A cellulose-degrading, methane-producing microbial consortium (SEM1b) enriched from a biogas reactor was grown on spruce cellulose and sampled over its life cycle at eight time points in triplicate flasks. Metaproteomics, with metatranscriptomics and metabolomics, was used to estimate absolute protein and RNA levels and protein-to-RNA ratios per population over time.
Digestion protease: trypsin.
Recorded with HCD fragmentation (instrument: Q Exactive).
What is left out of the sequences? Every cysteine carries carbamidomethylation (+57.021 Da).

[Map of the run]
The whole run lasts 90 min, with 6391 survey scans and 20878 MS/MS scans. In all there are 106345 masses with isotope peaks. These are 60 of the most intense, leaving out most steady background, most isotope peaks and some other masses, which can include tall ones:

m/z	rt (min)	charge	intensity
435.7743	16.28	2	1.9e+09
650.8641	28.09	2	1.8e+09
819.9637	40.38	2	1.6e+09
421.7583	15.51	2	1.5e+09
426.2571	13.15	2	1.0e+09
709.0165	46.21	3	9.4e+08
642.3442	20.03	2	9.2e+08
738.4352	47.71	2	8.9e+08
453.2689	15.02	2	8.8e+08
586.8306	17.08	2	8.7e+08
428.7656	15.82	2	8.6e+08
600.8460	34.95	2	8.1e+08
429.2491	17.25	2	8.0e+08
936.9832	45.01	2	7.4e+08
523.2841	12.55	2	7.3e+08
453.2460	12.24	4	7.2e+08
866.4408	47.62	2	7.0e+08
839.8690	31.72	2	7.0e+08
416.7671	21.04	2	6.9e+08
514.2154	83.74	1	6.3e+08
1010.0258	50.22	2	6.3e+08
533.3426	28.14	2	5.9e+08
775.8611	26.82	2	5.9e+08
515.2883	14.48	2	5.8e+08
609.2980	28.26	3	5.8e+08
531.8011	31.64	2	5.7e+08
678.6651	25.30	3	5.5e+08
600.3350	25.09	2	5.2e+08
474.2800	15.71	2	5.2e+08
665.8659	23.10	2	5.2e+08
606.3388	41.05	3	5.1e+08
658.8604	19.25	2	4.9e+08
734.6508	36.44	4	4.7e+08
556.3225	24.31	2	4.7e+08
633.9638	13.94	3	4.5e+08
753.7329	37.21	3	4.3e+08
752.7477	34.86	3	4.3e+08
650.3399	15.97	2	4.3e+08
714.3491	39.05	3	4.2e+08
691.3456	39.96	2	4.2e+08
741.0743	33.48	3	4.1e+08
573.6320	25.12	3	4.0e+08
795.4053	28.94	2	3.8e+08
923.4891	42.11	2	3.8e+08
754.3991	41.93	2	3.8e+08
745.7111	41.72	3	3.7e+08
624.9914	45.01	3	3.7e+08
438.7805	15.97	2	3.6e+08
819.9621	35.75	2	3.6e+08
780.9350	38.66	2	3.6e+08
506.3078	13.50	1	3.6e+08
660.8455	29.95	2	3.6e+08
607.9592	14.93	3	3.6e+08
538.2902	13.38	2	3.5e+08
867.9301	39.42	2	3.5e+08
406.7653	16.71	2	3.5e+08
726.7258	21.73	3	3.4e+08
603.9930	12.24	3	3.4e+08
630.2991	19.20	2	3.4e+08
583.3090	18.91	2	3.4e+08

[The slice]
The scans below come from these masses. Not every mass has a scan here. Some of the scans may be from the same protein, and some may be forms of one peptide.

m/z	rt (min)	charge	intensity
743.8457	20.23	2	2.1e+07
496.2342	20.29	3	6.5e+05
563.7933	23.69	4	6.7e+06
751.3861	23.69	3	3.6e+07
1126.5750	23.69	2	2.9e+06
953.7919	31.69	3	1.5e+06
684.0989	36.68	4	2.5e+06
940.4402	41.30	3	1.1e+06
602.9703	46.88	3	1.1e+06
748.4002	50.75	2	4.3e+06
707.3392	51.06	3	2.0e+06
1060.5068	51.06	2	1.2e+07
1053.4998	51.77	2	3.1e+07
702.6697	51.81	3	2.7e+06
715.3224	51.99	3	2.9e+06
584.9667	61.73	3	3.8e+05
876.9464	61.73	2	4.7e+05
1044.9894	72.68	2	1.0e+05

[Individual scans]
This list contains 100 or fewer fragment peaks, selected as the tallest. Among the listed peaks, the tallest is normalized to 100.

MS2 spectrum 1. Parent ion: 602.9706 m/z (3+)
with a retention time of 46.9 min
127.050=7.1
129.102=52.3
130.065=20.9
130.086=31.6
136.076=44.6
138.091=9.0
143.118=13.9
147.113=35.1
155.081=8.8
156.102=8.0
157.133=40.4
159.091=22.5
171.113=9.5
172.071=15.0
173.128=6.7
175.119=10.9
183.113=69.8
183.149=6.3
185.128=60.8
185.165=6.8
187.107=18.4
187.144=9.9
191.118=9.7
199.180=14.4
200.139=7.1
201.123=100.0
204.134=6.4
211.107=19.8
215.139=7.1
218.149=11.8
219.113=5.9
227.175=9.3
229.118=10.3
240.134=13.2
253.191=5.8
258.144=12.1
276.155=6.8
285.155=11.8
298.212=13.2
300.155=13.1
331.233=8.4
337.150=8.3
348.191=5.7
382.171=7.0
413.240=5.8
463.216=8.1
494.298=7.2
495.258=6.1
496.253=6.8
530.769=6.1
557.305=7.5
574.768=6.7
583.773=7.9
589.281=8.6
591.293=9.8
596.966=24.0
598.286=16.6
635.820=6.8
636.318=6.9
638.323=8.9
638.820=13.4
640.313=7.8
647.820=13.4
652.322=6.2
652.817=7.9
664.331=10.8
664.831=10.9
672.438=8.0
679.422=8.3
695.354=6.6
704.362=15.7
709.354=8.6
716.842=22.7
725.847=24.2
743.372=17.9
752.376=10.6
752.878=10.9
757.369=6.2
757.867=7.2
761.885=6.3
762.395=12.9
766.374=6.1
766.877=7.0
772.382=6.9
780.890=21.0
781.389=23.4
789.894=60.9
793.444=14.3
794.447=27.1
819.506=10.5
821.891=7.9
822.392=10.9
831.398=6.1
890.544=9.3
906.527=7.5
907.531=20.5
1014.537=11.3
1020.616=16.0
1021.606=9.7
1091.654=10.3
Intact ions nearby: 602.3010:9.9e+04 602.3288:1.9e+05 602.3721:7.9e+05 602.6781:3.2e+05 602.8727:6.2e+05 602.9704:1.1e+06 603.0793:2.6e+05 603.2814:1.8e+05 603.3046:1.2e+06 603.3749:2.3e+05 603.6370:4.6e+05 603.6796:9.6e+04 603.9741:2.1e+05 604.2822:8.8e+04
Leading candidate: EVGNIVPVISIEGWEK plus a calcium ion in place of two protons (+37.947 Da), site not determined - 0.40
Fragment annotation:
* 129.102 = y1-H2O
* 130.086 = y1-NH3
* 147.113 = y1
* 159.091 = Imm-W
* 201.123 = a2
* 211.107 = b2-H2O
* 229.118 = b2
* 258.144 = a3
* 276.155 = y2
* 285.155 = internal GNI
* 382.171 = b4-H2O
* 495.258 = b5-H2O
* 589.281 = y10-H2O 2+
* 596.966 = p-H2O 3+
* 598.286 = y10 2+
* 638.820 = y11-H2O 2+
* 647.820 = y11 2+
* 695.354 = y12-H2O 2+
* 704.362 = y12 2+
* 752.376 = y13-H2O 2+
* 752.878 = y13-NH3 2+
* 780.890 = y14-H2O 2+
* 781.389 = y14-NH3 2+
* 789.894 = y14 2+

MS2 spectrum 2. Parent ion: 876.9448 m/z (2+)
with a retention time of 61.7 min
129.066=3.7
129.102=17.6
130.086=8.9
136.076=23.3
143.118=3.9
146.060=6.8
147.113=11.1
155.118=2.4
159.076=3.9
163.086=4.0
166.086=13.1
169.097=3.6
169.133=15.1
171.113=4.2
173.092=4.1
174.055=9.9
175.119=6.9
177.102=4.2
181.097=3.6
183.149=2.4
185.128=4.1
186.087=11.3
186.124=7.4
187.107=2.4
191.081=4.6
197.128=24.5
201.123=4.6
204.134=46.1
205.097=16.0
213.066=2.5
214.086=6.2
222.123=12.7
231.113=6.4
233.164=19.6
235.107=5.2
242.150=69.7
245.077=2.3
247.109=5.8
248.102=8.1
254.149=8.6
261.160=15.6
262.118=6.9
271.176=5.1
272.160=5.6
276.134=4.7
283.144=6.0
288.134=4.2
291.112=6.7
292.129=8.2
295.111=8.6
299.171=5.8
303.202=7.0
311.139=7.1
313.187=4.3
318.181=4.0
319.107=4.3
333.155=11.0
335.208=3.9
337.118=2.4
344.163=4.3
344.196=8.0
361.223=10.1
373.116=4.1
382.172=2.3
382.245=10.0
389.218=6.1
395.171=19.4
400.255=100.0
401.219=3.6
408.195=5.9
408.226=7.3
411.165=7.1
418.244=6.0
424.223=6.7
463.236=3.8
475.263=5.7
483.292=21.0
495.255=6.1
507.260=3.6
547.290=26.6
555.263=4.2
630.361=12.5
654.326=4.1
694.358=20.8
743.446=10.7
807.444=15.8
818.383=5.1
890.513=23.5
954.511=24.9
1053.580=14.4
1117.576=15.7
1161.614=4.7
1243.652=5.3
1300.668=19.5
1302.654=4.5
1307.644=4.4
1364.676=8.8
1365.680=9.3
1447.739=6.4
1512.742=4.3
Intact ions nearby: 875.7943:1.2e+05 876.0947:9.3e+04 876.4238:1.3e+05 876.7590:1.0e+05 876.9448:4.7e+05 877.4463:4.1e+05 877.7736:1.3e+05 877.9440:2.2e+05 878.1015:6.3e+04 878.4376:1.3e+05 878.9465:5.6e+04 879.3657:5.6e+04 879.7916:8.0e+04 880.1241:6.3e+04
Leading candidate: GALFGW[Trp->Kynurenin]YFLFM[Oxidation]PVGK - 0.90
Fragment annotation:
* 129.066 = b2
* 129.102 = y1-H2O
* 130.086 = y1-NH3
* 136.076 = Imm-Y
* 147.113 = y1
* 186.124 = y2-H2O
* 187.107 = y2-NH3
* 204.134 = y2
* 242.150 = b3
* 254.149 = internal PVG
* 303.202 = y3
* 318.181 = internal LFG
* 344.163 = internal M[Oxidation]PV
* 361.223 = a4
* 382.245 = y4-H2O
* 389.218 = b4
* 395.171 = internal FGW[Trp->Kynurenin]
* 400.255 = y4
* 408.195 = internal LFM[Oxidation]
* 408.226 = internal FLF
* 411.165 = internal GW[Trp->Kynurenin]Y
* 424.223 = internal YFL
* 483.292 = y5-CH4SO
* 547.290 = y5
* 555.263 = internal FLFM[Oxidation]
* 630.361 = y6-CH4SO
* 654.326 = y10 2+
* 694.358 = y6
* 743.446 = y7-CH4SO
* 807.444 = y7
* 890.513 = y8-CH4SO
* 954.511 = y8
* 1053.580 = y9-CH4SO
* 1117.576 = y9
* 1243.652 = y10-CH4SO
* 1300.668 = y11-CH4SO
* 1307.644 = y10
* 1364.676 = y11
* 1365.680 = y11 isotope
* 1447.739 = y12-CH4SO

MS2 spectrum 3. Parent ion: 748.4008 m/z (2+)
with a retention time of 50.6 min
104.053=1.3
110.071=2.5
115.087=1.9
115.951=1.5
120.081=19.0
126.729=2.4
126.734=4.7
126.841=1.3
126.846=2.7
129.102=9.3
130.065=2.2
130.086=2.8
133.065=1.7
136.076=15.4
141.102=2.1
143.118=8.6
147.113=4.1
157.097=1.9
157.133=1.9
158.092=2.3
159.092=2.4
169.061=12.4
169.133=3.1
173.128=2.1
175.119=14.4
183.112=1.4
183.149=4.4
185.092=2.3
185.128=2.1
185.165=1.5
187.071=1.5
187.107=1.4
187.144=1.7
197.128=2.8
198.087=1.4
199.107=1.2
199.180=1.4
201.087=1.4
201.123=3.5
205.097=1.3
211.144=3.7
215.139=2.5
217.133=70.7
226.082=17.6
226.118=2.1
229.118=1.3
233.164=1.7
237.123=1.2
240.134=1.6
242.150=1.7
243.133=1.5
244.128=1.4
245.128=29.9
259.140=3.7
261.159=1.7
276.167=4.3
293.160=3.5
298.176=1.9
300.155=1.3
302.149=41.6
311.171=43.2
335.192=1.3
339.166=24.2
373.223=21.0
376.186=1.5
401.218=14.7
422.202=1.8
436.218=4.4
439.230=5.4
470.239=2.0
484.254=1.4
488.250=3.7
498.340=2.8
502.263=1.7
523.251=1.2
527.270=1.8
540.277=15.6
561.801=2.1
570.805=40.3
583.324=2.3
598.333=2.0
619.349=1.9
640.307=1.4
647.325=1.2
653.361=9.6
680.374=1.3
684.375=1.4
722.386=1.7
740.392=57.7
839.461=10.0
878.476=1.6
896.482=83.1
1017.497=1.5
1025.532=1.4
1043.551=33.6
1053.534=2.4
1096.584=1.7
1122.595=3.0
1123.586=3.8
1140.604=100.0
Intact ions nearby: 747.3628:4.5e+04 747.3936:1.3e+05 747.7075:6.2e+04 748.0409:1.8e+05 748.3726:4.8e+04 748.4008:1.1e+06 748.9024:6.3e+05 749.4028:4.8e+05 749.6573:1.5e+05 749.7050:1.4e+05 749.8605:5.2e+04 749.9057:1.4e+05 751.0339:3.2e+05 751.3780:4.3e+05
Leading candidate: ANGIPFGVSITYTR - 0.99
Fragment annotation:
* 120.081 = Imm-F
* 129.102 = internal GV-CO
* 136.076 = Imm-Y
* 157.097 = internal GV
* 158.092 = a2
* 169.061 = b2-NH3
* 173.128 = internal SI-CO
* 175.119 = y1
* 183.112 = internal SI-H2O
* 183.149 = internal IP-CO
* 187.107 = internal VS
* 187.144 = internal IT-CO
* 197.128 = internal IT-H2O
* 201.123 = internal SI
* 205.097 = internal FG
* 211.144 = internal IP
* 215.139 = internal IT
* 217.133 = internal PF-CO
* 226.082 = b3-NH3
* 226.118 = internal GVS-H2O
* 244.128 = internal GVS
* 245.128 = internal PF
* 259.140 = y2-NH3
* 276.167 = y2
* 302.149 = internal PFG
* 339.166 = b4-NH3
* 401.218 = internal PFGV
* 422.202 = y3-NH3
* 436.218 = b5-NH3
* 439.230 = y3
* 488.250 = internal PFGVS
* 523.251 = y4-NH3
* 540.277 = y4
* 561.801 = y10-H2O 2+
* 570.805 = y10 2+
* 640.307 = b7-NH3
* 653.361 = y5
* 722.386 = y6-H2O
* 740.392 = y6
* 839.461 = y7
* 878.476 = y8-H2O
* 896.482 = y8
* 1025.532 = y9-H2O
* 1043.551 = y9
* 1122.595 = y10-H2O
* 1123.586 = y10-NH3
* 1140.604 = y10

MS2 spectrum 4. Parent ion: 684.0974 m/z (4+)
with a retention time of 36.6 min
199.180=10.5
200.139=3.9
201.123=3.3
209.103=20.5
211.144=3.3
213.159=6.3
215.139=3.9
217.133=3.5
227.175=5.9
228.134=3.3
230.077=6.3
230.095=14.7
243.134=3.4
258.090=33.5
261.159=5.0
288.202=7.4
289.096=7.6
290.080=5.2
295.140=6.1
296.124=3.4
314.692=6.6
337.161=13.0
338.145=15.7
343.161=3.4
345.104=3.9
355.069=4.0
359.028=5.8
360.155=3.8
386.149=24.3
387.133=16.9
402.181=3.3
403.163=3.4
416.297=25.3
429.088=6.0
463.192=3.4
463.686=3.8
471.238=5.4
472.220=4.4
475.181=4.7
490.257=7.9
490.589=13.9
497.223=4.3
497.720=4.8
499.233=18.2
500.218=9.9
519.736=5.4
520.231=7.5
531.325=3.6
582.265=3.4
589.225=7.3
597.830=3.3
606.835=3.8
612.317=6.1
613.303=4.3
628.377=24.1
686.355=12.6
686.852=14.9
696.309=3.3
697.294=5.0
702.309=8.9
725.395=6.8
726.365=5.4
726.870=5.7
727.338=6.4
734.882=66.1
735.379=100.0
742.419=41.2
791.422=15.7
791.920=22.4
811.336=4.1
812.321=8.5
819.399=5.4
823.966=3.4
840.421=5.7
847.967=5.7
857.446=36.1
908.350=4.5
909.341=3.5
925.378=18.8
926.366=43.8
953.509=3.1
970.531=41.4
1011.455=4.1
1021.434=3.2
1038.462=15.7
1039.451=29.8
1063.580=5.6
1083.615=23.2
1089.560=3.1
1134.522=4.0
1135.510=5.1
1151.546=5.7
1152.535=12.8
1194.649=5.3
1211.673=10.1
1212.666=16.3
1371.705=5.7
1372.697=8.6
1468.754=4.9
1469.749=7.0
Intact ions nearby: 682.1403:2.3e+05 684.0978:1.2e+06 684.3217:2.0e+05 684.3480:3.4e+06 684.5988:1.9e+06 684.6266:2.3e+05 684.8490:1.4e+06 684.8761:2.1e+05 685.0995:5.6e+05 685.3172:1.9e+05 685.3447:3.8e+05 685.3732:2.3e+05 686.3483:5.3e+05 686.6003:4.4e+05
Leading candidate: AHQ[Deamidated]PFDDNLLLPCQIIDNPDKLR - 0.80 or AHQPFDDN[Deamidated]LLLPCQIIDNPDKLR - 0.10
Fragment annotation for the leading candidate:
* 199.180 = internal LL-CO
* 200.139 = y3-NH3 2+
* 209.103 = b2
* 211.144 = internal LP
* 227.175 = internal LL
* 228.134 = internal NL
* 230.077 = internal DN
* 230.095 = internal PC-CO
* 258.090 = internal PC
* 288.202 = y2
* 289.096 = internal CQ
* 314.692 = y5 2+
* 338.145 = b3
* 343.161 = internal DNL
* 345.104 = internal DDN
* 360.155 = internal PFD
* 386.149 = internal PCQ
* 402.181 = internal CQI
* 416.297 = y3
* 463.686 = b8 2+
* 475.181 = internal PFDD
* 490.257 = y12 3+
* 490.589 = y12 3+ isotope
* 499.233 = internal LPCQ
* 520.231 = b9 2+
* 531.325 = y4
* 582.265 = b5
* 589.225 = internal PFDDN
* 597.830 = y10-NH3 2+
* 612.317 = internal PCQII
* 628.377 = y5
* 686.355 = y11 2+
* 686.852 = y11 2+ isotope
* 697.294 = b6
* 702.309 = internal PFDDNL
* 725.395 = y6-NH3
* 726.365 = y12-NH3 2+
* 726.870 = y12-NH3 2+ isotope
* 734.882 = y12 2+
* 735.379 = y12 2+ isotope
* 742.419 = y6
* 791.422 = y13 2+
* 791.920 = y13 2+ isotope
* 812.321 = b7
* 840.421 = y7-NH3
* 847.967 = y14 2+
* 857.446 = y7
* 908.350 = b8-H2O
* 909.341 = b8-NH3
* 926.366 = b8
* 953.509 = y8-NH3
* 970.531 = y8
* 1011.455 = a9
* 1021.434 = b9-H2O
* 1039.451 = b9
* 1083.615 = y9
* 1134.522 = b10-H2O
* 1135.510 = b10-NH3
* 1152.535 = b10
* 1194.649 = y10-NH3
* 1211.673 = y10
* 1371.705 = y11
* 1468.754 = y12
* 1469.749 = y12 isotope

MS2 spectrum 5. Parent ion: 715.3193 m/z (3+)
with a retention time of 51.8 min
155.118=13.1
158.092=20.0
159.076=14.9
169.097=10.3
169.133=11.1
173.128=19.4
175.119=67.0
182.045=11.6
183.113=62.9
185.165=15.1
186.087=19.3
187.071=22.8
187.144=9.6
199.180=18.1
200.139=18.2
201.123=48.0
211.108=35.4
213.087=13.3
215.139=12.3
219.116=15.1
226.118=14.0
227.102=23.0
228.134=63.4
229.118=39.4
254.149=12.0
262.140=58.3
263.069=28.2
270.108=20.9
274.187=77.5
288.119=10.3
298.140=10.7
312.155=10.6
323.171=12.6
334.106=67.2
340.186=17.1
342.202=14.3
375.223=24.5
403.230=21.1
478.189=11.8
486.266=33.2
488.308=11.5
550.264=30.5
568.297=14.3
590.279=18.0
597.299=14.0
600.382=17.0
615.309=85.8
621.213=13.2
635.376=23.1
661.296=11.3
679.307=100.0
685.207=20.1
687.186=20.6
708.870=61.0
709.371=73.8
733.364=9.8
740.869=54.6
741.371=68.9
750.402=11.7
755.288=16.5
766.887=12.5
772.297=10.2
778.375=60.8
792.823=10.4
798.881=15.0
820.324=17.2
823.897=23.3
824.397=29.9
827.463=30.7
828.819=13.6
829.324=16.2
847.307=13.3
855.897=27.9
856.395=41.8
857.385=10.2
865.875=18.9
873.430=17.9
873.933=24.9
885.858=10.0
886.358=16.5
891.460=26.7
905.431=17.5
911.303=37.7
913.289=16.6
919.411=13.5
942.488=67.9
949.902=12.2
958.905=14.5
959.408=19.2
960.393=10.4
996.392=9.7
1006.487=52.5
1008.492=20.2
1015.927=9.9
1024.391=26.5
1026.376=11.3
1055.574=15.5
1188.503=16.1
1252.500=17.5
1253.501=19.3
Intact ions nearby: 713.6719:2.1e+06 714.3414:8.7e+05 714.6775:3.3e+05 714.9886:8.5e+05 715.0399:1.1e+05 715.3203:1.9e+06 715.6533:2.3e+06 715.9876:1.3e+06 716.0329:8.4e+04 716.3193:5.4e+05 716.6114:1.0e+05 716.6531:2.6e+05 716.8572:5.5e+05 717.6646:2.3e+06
Leading candidate: LNADTVTSDEFYDFLIDK + a calcium ion in place of two protons (+37.947 Da) (site open) - 0.40
Fragment annotation:
* 200.139 = a2
* 211.108 = b2-NH3
* 228.134 = b2
* 262.140 = y2
* 375.223 = y3
* 488.308 = y4
* 635.376 = y5
* 750.402 = y6
* 865.875 = y14 2+
* 949.902 = y16-H2O 2+
* 958.905 = y16 2+
* 959.408 = y16 2+ isotope
* 1015.927 = y17 2+

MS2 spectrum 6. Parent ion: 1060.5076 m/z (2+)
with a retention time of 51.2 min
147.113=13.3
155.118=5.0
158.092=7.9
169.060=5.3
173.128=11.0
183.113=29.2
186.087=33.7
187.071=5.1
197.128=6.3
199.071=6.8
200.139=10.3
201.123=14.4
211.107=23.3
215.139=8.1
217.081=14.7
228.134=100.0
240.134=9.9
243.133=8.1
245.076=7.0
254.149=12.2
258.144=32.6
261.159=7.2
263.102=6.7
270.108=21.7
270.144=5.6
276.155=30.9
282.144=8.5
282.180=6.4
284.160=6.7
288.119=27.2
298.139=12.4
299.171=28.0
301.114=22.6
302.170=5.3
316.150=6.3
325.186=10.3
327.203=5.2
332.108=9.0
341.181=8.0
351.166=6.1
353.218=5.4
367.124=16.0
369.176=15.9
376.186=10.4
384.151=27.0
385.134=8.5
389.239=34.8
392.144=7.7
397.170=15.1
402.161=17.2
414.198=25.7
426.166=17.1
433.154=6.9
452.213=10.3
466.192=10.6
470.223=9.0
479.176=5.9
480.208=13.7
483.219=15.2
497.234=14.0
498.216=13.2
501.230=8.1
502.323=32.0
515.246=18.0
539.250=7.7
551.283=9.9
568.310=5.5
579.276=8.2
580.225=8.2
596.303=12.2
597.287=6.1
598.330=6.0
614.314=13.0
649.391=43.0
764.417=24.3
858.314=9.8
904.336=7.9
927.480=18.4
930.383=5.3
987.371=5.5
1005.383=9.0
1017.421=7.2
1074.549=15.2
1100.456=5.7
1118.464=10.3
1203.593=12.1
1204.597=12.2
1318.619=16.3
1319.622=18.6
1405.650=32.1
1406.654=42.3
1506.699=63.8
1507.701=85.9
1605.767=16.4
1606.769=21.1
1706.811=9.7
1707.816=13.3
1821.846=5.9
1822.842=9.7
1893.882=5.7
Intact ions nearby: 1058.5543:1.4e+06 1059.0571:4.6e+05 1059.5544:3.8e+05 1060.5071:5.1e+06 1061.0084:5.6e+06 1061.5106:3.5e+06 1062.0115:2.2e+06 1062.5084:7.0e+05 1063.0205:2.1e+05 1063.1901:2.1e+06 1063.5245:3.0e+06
Leading candidate: unidentified

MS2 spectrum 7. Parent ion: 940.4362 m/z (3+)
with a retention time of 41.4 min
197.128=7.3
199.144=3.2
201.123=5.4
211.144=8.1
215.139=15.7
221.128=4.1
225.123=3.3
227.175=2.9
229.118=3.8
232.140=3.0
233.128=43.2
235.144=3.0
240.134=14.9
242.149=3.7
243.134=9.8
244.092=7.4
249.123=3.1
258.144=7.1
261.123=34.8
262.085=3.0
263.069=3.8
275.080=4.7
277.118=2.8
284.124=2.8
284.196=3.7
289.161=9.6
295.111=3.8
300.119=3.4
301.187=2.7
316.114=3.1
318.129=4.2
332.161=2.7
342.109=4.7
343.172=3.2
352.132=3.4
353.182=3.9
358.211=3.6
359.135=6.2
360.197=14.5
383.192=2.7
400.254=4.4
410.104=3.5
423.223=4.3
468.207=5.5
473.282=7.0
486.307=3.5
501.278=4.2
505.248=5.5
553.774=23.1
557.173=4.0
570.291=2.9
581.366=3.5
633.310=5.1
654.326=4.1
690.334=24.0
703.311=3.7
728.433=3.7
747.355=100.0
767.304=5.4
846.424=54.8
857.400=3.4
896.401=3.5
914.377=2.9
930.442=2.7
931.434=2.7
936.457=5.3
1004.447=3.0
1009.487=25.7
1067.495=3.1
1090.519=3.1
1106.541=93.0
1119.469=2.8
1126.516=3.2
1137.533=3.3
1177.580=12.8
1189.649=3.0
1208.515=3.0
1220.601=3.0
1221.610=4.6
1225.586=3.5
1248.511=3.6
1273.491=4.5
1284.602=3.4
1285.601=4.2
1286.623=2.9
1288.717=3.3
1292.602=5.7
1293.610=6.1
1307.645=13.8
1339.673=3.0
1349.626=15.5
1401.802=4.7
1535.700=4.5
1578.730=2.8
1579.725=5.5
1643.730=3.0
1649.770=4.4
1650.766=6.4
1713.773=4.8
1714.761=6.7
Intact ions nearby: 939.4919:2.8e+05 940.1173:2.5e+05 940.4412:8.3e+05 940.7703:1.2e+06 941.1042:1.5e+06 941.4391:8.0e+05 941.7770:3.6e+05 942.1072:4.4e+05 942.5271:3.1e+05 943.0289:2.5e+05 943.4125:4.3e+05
Leading candidate: LEKPLFM[Oxidation]M[Oxidation]DFWGDAPYVGGCIAGGR - 0.99
Fragment annotation:
* 211.144 = internal PL
* 215.139 = a2
* 225.123 = b2-H2O
* 232.140 = y2
* 233.128 = internal PY-CO
* 240.134 = internal EK-H2O
* 242.149 = internal IAG
* 243.134 = b2
* 244.092 = internal GDA
* 258.144 = internal EK
* 261.123 = internal PY
* 263.069 = internal M[Oxidation]D
* 275.080 = internal GGC
* 284.124 = internal DAP
* 289.161 = y3
* 295.111 = internal FM[Oxidation]
* 332.161 = internal APY
* 343.172 = y4-NH3
* 358.211 = internal PLF
* 359.135 = internal WGD
* 360.197 = y4
* 410.104 = internal M[Oxidation]M[Oxidation]D
* 473.282 = y5
* 486.307 = internal KPLF
* 505.248 = y10 2+
* 553.774 = y11 2+
* 557.173 = internal FM[Oxidation]M[Oxidation]D
* 581.366 = b5
* 633.310 = y6
* 690.334 = y7
* 728.433 = b6
* 747.355 = y8
* 846.424 = y9
* 1009.487 = y10
* 1106.541 = y11
* 1137.533 = b9
* 1177.580 = y12
* 1220.601 = b10-CH4SO
* 1284.602 = b10
* 1285.601 = b10 isotope
* 1292.602 = y13
* 1293.610 = y13 isotope
* 1349.626 = y14
* 1535.700 = y15
* 1578.730 = b13-CH4SO
* 1649.770 = b14-CH4SO
* 1650.766 = b14-CH4SO isotope
* 1713.773 = b14

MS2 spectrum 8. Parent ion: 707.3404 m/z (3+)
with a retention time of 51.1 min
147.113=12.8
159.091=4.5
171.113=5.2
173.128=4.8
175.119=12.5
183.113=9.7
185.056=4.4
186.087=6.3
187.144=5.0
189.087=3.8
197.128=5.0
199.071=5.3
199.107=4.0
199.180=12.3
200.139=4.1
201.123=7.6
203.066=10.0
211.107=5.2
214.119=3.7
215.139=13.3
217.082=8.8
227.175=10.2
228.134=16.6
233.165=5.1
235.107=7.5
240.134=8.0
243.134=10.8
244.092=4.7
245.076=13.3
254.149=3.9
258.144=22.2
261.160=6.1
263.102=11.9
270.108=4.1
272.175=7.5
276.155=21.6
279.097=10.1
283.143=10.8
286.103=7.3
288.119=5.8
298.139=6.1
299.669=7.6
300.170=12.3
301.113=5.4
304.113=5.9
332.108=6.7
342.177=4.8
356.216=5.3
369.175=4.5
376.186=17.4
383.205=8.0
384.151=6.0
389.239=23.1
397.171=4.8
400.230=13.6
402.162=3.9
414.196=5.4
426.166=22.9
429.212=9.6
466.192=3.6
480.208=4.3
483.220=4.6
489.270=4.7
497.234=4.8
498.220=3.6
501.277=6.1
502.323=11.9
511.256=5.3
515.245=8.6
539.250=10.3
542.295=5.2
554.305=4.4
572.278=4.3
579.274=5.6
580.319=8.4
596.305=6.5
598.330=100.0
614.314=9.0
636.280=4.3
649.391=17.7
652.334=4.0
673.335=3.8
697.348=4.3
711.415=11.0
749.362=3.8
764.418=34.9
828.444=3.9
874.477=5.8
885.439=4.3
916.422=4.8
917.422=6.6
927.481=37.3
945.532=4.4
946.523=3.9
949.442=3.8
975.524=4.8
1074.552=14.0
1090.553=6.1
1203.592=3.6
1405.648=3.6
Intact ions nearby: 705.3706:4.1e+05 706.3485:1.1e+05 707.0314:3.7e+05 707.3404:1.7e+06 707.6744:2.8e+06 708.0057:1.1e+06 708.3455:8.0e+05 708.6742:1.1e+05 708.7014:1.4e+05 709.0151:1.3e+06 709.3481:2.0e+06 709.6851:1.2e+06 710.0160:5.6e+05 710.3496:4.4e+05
Leading candidate: unknown

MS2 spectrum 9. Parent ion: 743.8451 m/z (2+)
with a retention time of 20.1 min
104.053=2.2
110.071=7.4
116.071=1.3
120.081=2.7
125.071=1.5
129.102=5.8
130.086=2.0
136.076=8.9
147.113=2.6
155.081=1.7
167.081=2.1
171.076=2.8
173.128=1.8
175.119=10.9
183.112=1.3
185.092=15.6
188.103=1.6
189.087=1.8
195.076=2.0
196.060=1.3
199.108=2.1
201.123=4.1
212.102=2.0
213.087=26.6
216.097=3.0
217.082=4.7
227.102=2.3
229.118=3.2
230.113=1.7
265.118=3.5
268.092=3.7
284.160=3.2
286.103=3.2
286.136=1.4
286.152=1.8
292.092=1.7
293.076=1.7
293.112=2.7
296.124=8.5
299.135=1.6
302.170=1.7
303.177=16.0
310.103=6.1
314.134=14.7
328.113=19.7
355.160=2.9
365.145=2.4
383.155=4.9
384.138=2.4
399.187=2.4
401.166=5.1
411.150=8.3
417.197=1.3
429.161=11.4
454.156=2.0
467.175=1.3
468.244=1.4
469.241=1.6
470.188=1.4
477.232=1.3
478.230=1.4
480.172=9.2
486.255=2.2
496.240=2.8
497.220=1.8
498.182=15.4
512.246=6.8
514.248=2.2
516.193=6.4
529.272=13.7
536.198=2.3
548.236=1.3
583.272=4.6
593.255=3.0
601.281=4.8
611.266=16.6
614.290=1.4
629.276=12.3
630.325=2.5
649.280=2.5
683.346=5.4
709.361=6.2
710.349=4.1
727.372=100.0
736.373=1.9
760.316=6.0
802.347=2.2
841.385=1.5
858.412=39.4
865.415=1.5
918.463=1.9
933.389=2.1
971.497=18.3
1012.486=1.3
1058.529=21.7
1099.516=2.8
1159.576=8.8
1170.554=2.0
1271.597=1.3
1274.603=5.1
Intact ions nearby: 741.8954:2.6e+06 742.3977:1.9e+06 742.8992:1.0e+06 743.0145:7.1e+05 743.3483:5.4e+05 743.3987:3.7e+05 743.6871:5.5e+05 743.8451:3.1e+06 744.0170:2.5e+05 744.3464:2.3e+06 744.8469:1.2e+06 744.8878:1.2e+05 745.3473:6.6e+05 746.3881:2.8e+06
Leading candidate: DPDTSLMPTPEQR - 0.99
Fragment annotation:
* 104.053 = Imm-M
* 171.076 = internal TS-H2O
* 173.128 = internal SL-CO
* 175.119 = y1
* 183.112 = internal SL-H2O
* 185.092 = a2
* 189.087 = internal TS
* 195.076 = b2-H2O
* 199.108 = internal PT
* 201.123 = internal SL
* 213.087 = b2
* 217.082 = internal DT
* 227.102 = internal PE
* 284.160 = internal TSL-H2O
* 286.152 = y2-NH3
* 296.124 = internal PDT-H2O
* 302.170 = internal TSL
* 303.177 = y2
* 310.103 = b3-H2O
* 314.134 = internal PDT
* 328.113 = b3
* 355.160 = internal PEQ
* 401.166 = a4
* 411.150 = b4-H2O
* 417.197 = internal DTSL
* 429.161 = b4
* 486.255 = y8 2+
* 498.182 = b5-H2O
* 512.246 = y4-NH3
* 514.248 = internal PDTSL
* 516.193 = b5
* 529.272 = y4
* 601.281 = a6
* 611.266 = b6-H2O
* 629.276 = b6
* 630.325 = y5
* 709.361 = y6-H2O
* 710.349 = y6-NH3
* 727.372 = y6
* 760.316 = b7
* 841.385 = y7-NH3
* 858.412 = y7
* 971.497 = y8
* 1058.529 = y9
* 1159.576 = y10
* 1274.603 = y11
Further peaks fit a co-eluting peptide: QTIHEFDGPGVIMGMHNTDK (3+, m/z 743.01): y1 147.113, b2 230.113, y4 477.232, y5 614.290, y7 802.347, y8 933.389

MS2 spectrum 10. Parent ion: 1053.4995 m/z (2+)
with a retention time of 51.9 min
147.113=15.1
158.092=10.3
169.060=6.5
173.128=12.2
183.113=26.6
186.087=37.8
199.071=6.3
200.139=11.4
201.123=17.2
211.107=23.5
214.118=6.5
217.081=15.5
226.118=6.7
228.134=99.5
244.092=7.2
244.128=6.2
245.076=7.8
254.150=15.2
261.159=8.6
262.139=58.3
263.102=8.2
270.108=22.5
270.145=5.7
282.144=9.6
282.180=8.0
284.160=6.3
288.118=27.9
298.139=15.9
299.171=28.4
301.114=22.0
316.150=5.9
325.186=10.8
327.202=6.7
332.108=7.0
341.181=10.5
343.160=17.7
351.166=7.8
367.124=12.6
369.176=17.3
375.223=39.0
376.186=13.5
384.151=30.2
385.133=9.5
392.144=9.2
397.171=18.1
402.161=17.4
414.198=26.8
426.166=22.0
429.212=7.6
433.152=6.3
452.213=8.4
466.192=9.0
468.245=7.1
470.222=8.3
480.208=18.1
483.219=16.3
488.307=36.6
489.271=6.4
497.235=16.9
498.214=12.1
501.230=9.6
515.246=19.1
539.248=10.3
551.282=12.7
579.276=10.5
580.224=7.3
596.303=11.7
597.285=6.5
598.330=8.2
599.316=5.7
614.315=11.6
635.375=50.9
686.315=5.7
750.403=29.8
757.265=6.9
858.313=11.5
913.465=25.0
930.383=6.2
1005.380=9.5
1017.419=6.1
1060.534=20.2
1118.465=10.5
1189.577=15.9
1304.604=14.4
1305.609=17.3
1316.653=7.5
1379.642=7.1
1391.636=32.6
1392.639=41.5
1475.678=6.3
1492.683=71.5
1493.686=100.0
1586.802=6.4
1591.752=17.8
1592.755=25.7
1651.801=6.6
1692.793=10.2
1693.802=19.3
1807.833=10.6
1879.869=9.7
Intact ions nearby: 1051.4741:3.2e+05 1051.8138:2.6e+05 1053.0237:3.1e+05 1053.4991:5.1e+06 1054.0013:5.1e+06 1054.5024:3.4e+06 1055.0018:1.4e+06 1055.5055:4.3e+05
Leading candidate: LNADTVTSDEFYDFLIDK - 0.99
Fragment annotation:
* 147.113 = y1
* 158.092 = internal NA-CO
* 173.128 = internal TV-CO
* 183.113 = internal TV-H2O
* 186.087 = internal NA
* 199.071 = internal DT-H2O
* 200.139 = a2
* 201.123 = internal TV
* 211.107 = b2-NH3
* 217.081 = internal DT
* 228.134 = b2
* 244.128 = y2-H2O
* 245.076 = internal DE
* 261.159 = internal FL
* 262.139 = y2
* 263.102 = internal DF
* 270.108 = internal ADT-H2O
* 282.144 = b3-NH3
* 288.118 = internal ADT
* 298.139 = internal DTV-H2O
* 299.171 = b3
* 301.114 = internal NAD
* 316.150 = internal DTV
* 332.108 = internal SDE
* 375.223 = y3
* 376.186 = internal DFL
* 392.144 = internal DEF
* 397.171 = b4-NH3
* 402.161 = internal NADT
* 414.198 = b4
* 426.166 = internal FYD
* 433.152 = internal TSDE
* 488.307 = y4
* 489.271 = internal DFLI
* 497.235 = b5-H2O
* 498.214 = b5-NH3
* 515.246 = b5
* 539.248 = internal YDFL
* 596.303 = b6-H2O
* 597.285 = b6-NH3
* 614.315 = b6
* 635.375 = y5
* 750.403 = y6
* 913.465 = y7
* 1060.534 = y8
* 1189.577 = y9
* 1304.604 = y10
* 1305.609 = y10 isotope
* 1391.636 = y11
* 1392.639 = y11 isotope
* 1492.683 = y12
* 1493.686 = y12 isotope
* 1591.752 = y13
* 1592.755 = y13 isotope
* 1692.793 = y14
* 1693.802 = y14 isotope
* 1807.833 = y15

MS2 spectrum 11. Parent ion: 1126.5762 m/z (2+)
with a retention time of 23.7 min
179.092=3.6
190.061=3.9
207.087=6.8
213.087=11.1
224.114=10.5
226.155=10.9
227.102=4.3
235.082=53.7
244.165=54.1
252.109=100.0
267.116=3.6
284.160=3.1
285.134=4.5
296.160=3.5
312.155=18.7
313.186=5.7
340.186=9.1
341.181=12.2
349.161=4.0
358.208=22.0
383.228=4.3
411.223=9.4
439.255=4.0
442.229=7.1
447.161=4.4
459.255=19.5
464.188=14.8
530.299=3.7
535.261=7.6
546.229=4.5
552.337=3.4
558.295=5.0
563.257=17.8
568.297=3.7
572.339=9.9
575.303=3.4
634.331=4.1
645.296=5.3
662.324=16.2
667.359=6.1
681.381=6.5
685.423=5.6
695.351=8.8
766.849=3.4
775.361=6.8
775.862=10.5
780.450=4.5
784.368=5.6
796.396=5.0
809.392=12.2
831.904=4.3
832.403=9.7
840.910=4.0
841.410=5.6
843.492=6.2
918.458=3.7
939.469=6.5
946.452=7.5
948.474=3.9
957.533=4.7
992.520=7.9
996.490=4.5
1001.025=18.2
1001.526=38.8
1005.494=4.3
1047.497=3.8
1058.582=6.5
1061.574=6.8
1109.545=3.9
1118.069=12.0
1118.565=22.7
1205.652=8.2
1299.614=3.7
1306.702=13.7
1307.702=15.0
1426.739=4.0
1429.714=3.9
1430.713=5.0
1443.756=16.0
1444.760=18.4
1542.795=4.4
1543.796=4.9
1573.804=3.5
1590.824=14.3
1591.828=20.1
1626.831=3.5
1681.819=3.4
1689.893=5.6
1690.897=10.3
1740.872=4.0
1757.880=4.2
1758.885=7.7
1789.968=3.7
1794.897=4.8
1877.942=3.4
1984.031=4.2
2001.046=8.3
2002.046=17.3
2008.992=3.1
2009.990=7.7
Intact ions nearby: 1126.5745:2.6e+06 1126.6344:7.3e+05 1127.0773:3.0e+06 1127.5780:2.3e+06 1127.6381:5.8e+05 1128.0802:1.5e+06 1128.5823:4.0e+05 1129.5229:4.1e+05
Leading candidate: NHPDVVFHTFTNGTLLTNPK - 0.99
Fragment annotation:
* 213.087 = internal PD
* 224.114 = a2
* 226.155 = y2-H2O
* 235.082 = b2-NH3
* 244.165 = y2
* 252.109 = b2
* 285.134 = internal FH
* 312.155 = internal PDV
* 341.181 = y3-NH3
* 349.161 = b3
* 358.208 = y3
* 411.223 = internal PDVV
* 442.229 = y4-NH3
* 447.161 = b4-NH3
* 459.255 = y4
* 464.188 = b4
* 535.261 = a5
* 546.229 = b5-NH3
* 558.295 = internal PDVVF
* 563.257 = b5
* 572.339 = y5
* 634.331 = a6
* 645.296 = b6-NH3
* 662.324 = b6
* 685.423 = y6
* 695.351 = internal PDVVFH
* 775.361 = b14-H2O 2+
* 775.862 = b14-H2O 2+ isotope
* 784.368 = b14 2+
* 809.392 = b7
* 831.904 = b15-H2O 2+
* 832.403 = b15-NH3 2+
* 840.910 = b15 2+
* 841.410 = b15 2+ isotope
* 843.492 = y8
* 918.458 = a8
* 939.469 = b17-NH3 2+
* 946.452 = b8
* 957.533 = y9
* 992.520 = y18-NH3 2+
* 996.490 = b18-NH3 2+
* 1001.025 = y18 2+
* 1001.526 = y18 2+ isotope
* 1047.497 = b9
* 1058.582 = y10
* 1118.069 = p-NH3 2+
* 1118.565 = p-NH3 2+ isotope
* 1205.652 = y11
* 1306.702 = y12
* 1307.702 = y12 isotope
* 1426.739 = y13-NH3
* 1443.756 = y13
* 1444.760 = y13 isotope
* 1573.804 = y14-NH3
* 1590.824 = y14
* 1591.828 = y14 isotope
* 1689.893 = y15
* 1690.897 = y15 isotope
* 1984.031 = y18-NH3
* 2001.046 = y18
* 2002.046 = y18 isotope
* 2008.992 = b18

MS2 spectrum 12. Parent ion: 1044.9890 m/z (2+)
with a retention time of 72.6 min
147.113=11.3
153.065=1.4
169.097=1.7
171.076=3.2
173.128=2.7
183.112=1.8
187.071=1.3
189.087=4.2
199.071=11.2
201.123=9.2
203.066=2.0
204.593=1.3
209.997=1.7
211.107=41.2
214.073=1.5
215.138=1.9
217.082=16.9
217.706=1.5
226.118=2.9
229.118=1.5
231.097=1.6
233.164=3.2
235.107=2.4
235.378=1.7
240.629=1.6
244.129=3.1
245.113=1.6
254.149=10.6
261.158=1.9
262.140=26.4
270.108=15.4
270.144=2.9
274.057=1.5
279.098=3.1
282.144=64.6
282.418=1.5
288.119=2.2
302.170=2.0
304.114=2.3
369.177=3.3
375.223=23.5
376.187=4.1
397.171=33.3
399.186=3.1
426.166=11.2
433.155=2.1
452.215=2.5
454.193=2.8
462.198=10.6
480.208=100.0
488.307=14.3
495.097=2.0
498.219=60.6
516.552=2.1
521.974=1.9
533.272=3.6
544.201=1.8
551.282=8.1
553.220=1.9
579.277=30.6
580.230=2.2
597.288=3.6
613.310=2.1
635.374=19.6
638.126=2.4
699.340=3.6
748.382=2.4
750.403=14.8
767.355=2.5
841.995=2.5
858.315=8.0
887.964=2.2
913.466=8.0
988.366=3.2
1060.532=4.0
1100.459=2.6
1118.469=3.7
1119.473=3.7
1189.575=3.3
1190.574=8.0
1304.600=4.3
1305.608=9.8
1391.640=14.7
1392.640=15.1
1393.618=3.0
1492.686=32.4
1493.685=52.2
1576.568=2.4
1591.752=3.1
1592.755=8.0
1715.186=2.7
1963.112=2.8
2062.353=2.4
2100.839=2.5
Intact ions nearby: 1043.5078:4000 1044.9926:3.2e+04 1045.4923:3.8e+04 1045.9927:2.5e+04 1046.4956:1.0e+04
Against scan 10, the neutral mass is about 17.02 Da lighter. Shared peaks include scan 10's y6, y7, y8, y9, y10, y11, y12 and y13. Shifted by that mass: scan 10's b2 to 211.107, b3 to 282.144, b4 to 397.171, b5 to 498.219, b6 to 597.288.
Leading candidate: LN[Ammonia-loss]ADTVTSDEFYDFLIDK - 0.75
Fragment annotation:
* 147.113 = y1
* 171.076 = internal TS-H2O
* 173.128 = internal TV-CO
* 183.112 = a2
* 187.071 = internal AD
* 189.087 = internal TS
* 199.071 = internal DT-H2O
* 201.123 = internal TV
* 203.066 = internal SD
* 211.107 = b2
* 217.082 = internal DT
* 229.118 = internal ID
* 233.164 = internal FL-CO
* 244.129 = y2-H2O
* 245.113 = y2-NH3
* 254.149 = a3
* 261.158 = internal FL
* 262.140 = y2
* 270.108 = internal ADT-H2O
* 279.098 = internal YD
* 282.144 = b3
* 288.119 = internal ADT
* 302.170 = internal TVT
* 304.114 = internal TSD
* 369.177 = a4
* 375.223 = y3
* 376.187 = internal DFL
* 397.171 = b4
* 426.166 = internal FYD
* 433.155 = internal TSDE
* 480.208 = b5-H2O
* 488.307 = y4
* 498.219 = b5
* 579.277 = b6-H2O
* 597.288 = b6
* 635.374 = y5
* 750.403 = y6
* 767.355 = b8-H2O
* 913.466 = y7
* 1060.532 = y8
* 1189.575 = y9
* 1304.600 = y10
* 1391.640 = y11
* 1392.640 = y11 isotope
* 1492.686 = y12
* 1493.685 = y12 isotope
* 1591.752 = y13

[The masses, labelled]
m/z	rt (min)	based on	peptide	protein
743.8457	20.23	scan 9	DPDTSLMPTPEQR	Fe-S oxidoreductase (B5Y9U8)
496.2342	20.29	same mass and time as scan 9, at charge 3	DPDTSLMPTPEQR	Fe-S oxidoreductase (B5Y9U8)
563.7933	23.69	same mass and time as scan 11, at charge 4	NHPDVVFHTFTNGTLLTNPK	Fe-S oxidoreductase (B5Y9U8)
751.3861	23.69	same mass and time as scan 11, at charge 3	NHPDVVFHTFTNGTLLTNPK	Fe-S oxidoreductase (B5Y9U8)
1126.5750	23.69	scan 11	NHPDVVFHTFTNGTLLTNPK	Fe-S oxidoreductase (B5Y9U8)
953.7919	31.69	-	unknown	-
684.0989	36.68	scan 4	AHQ[Deamidated]PFDDNLLLPCQIIDNPDKLR (site uncertain)	Fe-S oxidoreductase (B5Y9U8)
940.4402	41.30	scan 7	LEKPLFM[Oxidation]M[Oxidation]DFWGDAPYVGGCIAGGR	Fe-S oxidoreductase (B5Y9U8)
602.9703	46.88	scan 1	EVGNIVPVISIEGWEK, carrying a calcium ion in place of two protons (+37.947 Da) at an undetermined site (only a guess)	Fe-S oxidoreductase (B5Y9U8), if the peptide is right
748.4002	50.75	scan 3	ANGIPFGVSITYTR	Fe-S oxidoreductase (B5Y9U8)
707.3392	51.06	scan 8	unknown	-
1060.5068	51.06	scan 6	unknown	-
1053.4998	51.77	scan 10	LNADTVTSDEFYDFLIDK	Fe-S oxidoreductase (B5Y9U8)
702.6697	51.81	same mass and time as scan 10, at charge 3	LNADTVTSDEFYDFLIDK	Fe-S oxidoreductase (B5Y9U8)
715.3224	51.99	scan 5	LNADTVTSDEFYDFLIDK + a calcium ion in place of two protons (+37.947 Da) (site open) (only a guess)	Fe-S oxidoreductase (B5Y9U8), if the peptide is right
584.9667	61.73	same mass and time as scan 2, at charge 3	GALFGW[Trp->Kynurenin]YFLFM[Oxidation]PVGK	Fe-S oxidoreductase (B5Y9U8)
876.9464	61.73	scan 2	GALFGW[Trp->Kynurenin]YFLFM[Oxidation]PVGK	Fe-S oxidoreductase (B5Y9U8)
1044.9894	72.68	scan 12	LN[Ammonia-loss]ADTVTSDEFYDFLIDK (uncertain)	Fe-S oxidoreductase (B5Y9U8), if the peptide is right

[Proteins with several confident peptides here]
- Scans 2, 3, 4, 7, 9, 10 and 11: 7 peptides of Fe-S oxidoreductase (COPRO5265_1239, B5Y9U8, Coprothermobacter proteolyticus). These scans cover residues 174-193, 238-297, 309-333 and 376-398 of its 477 residues. Scans 1, 5 and 12 may belong here too.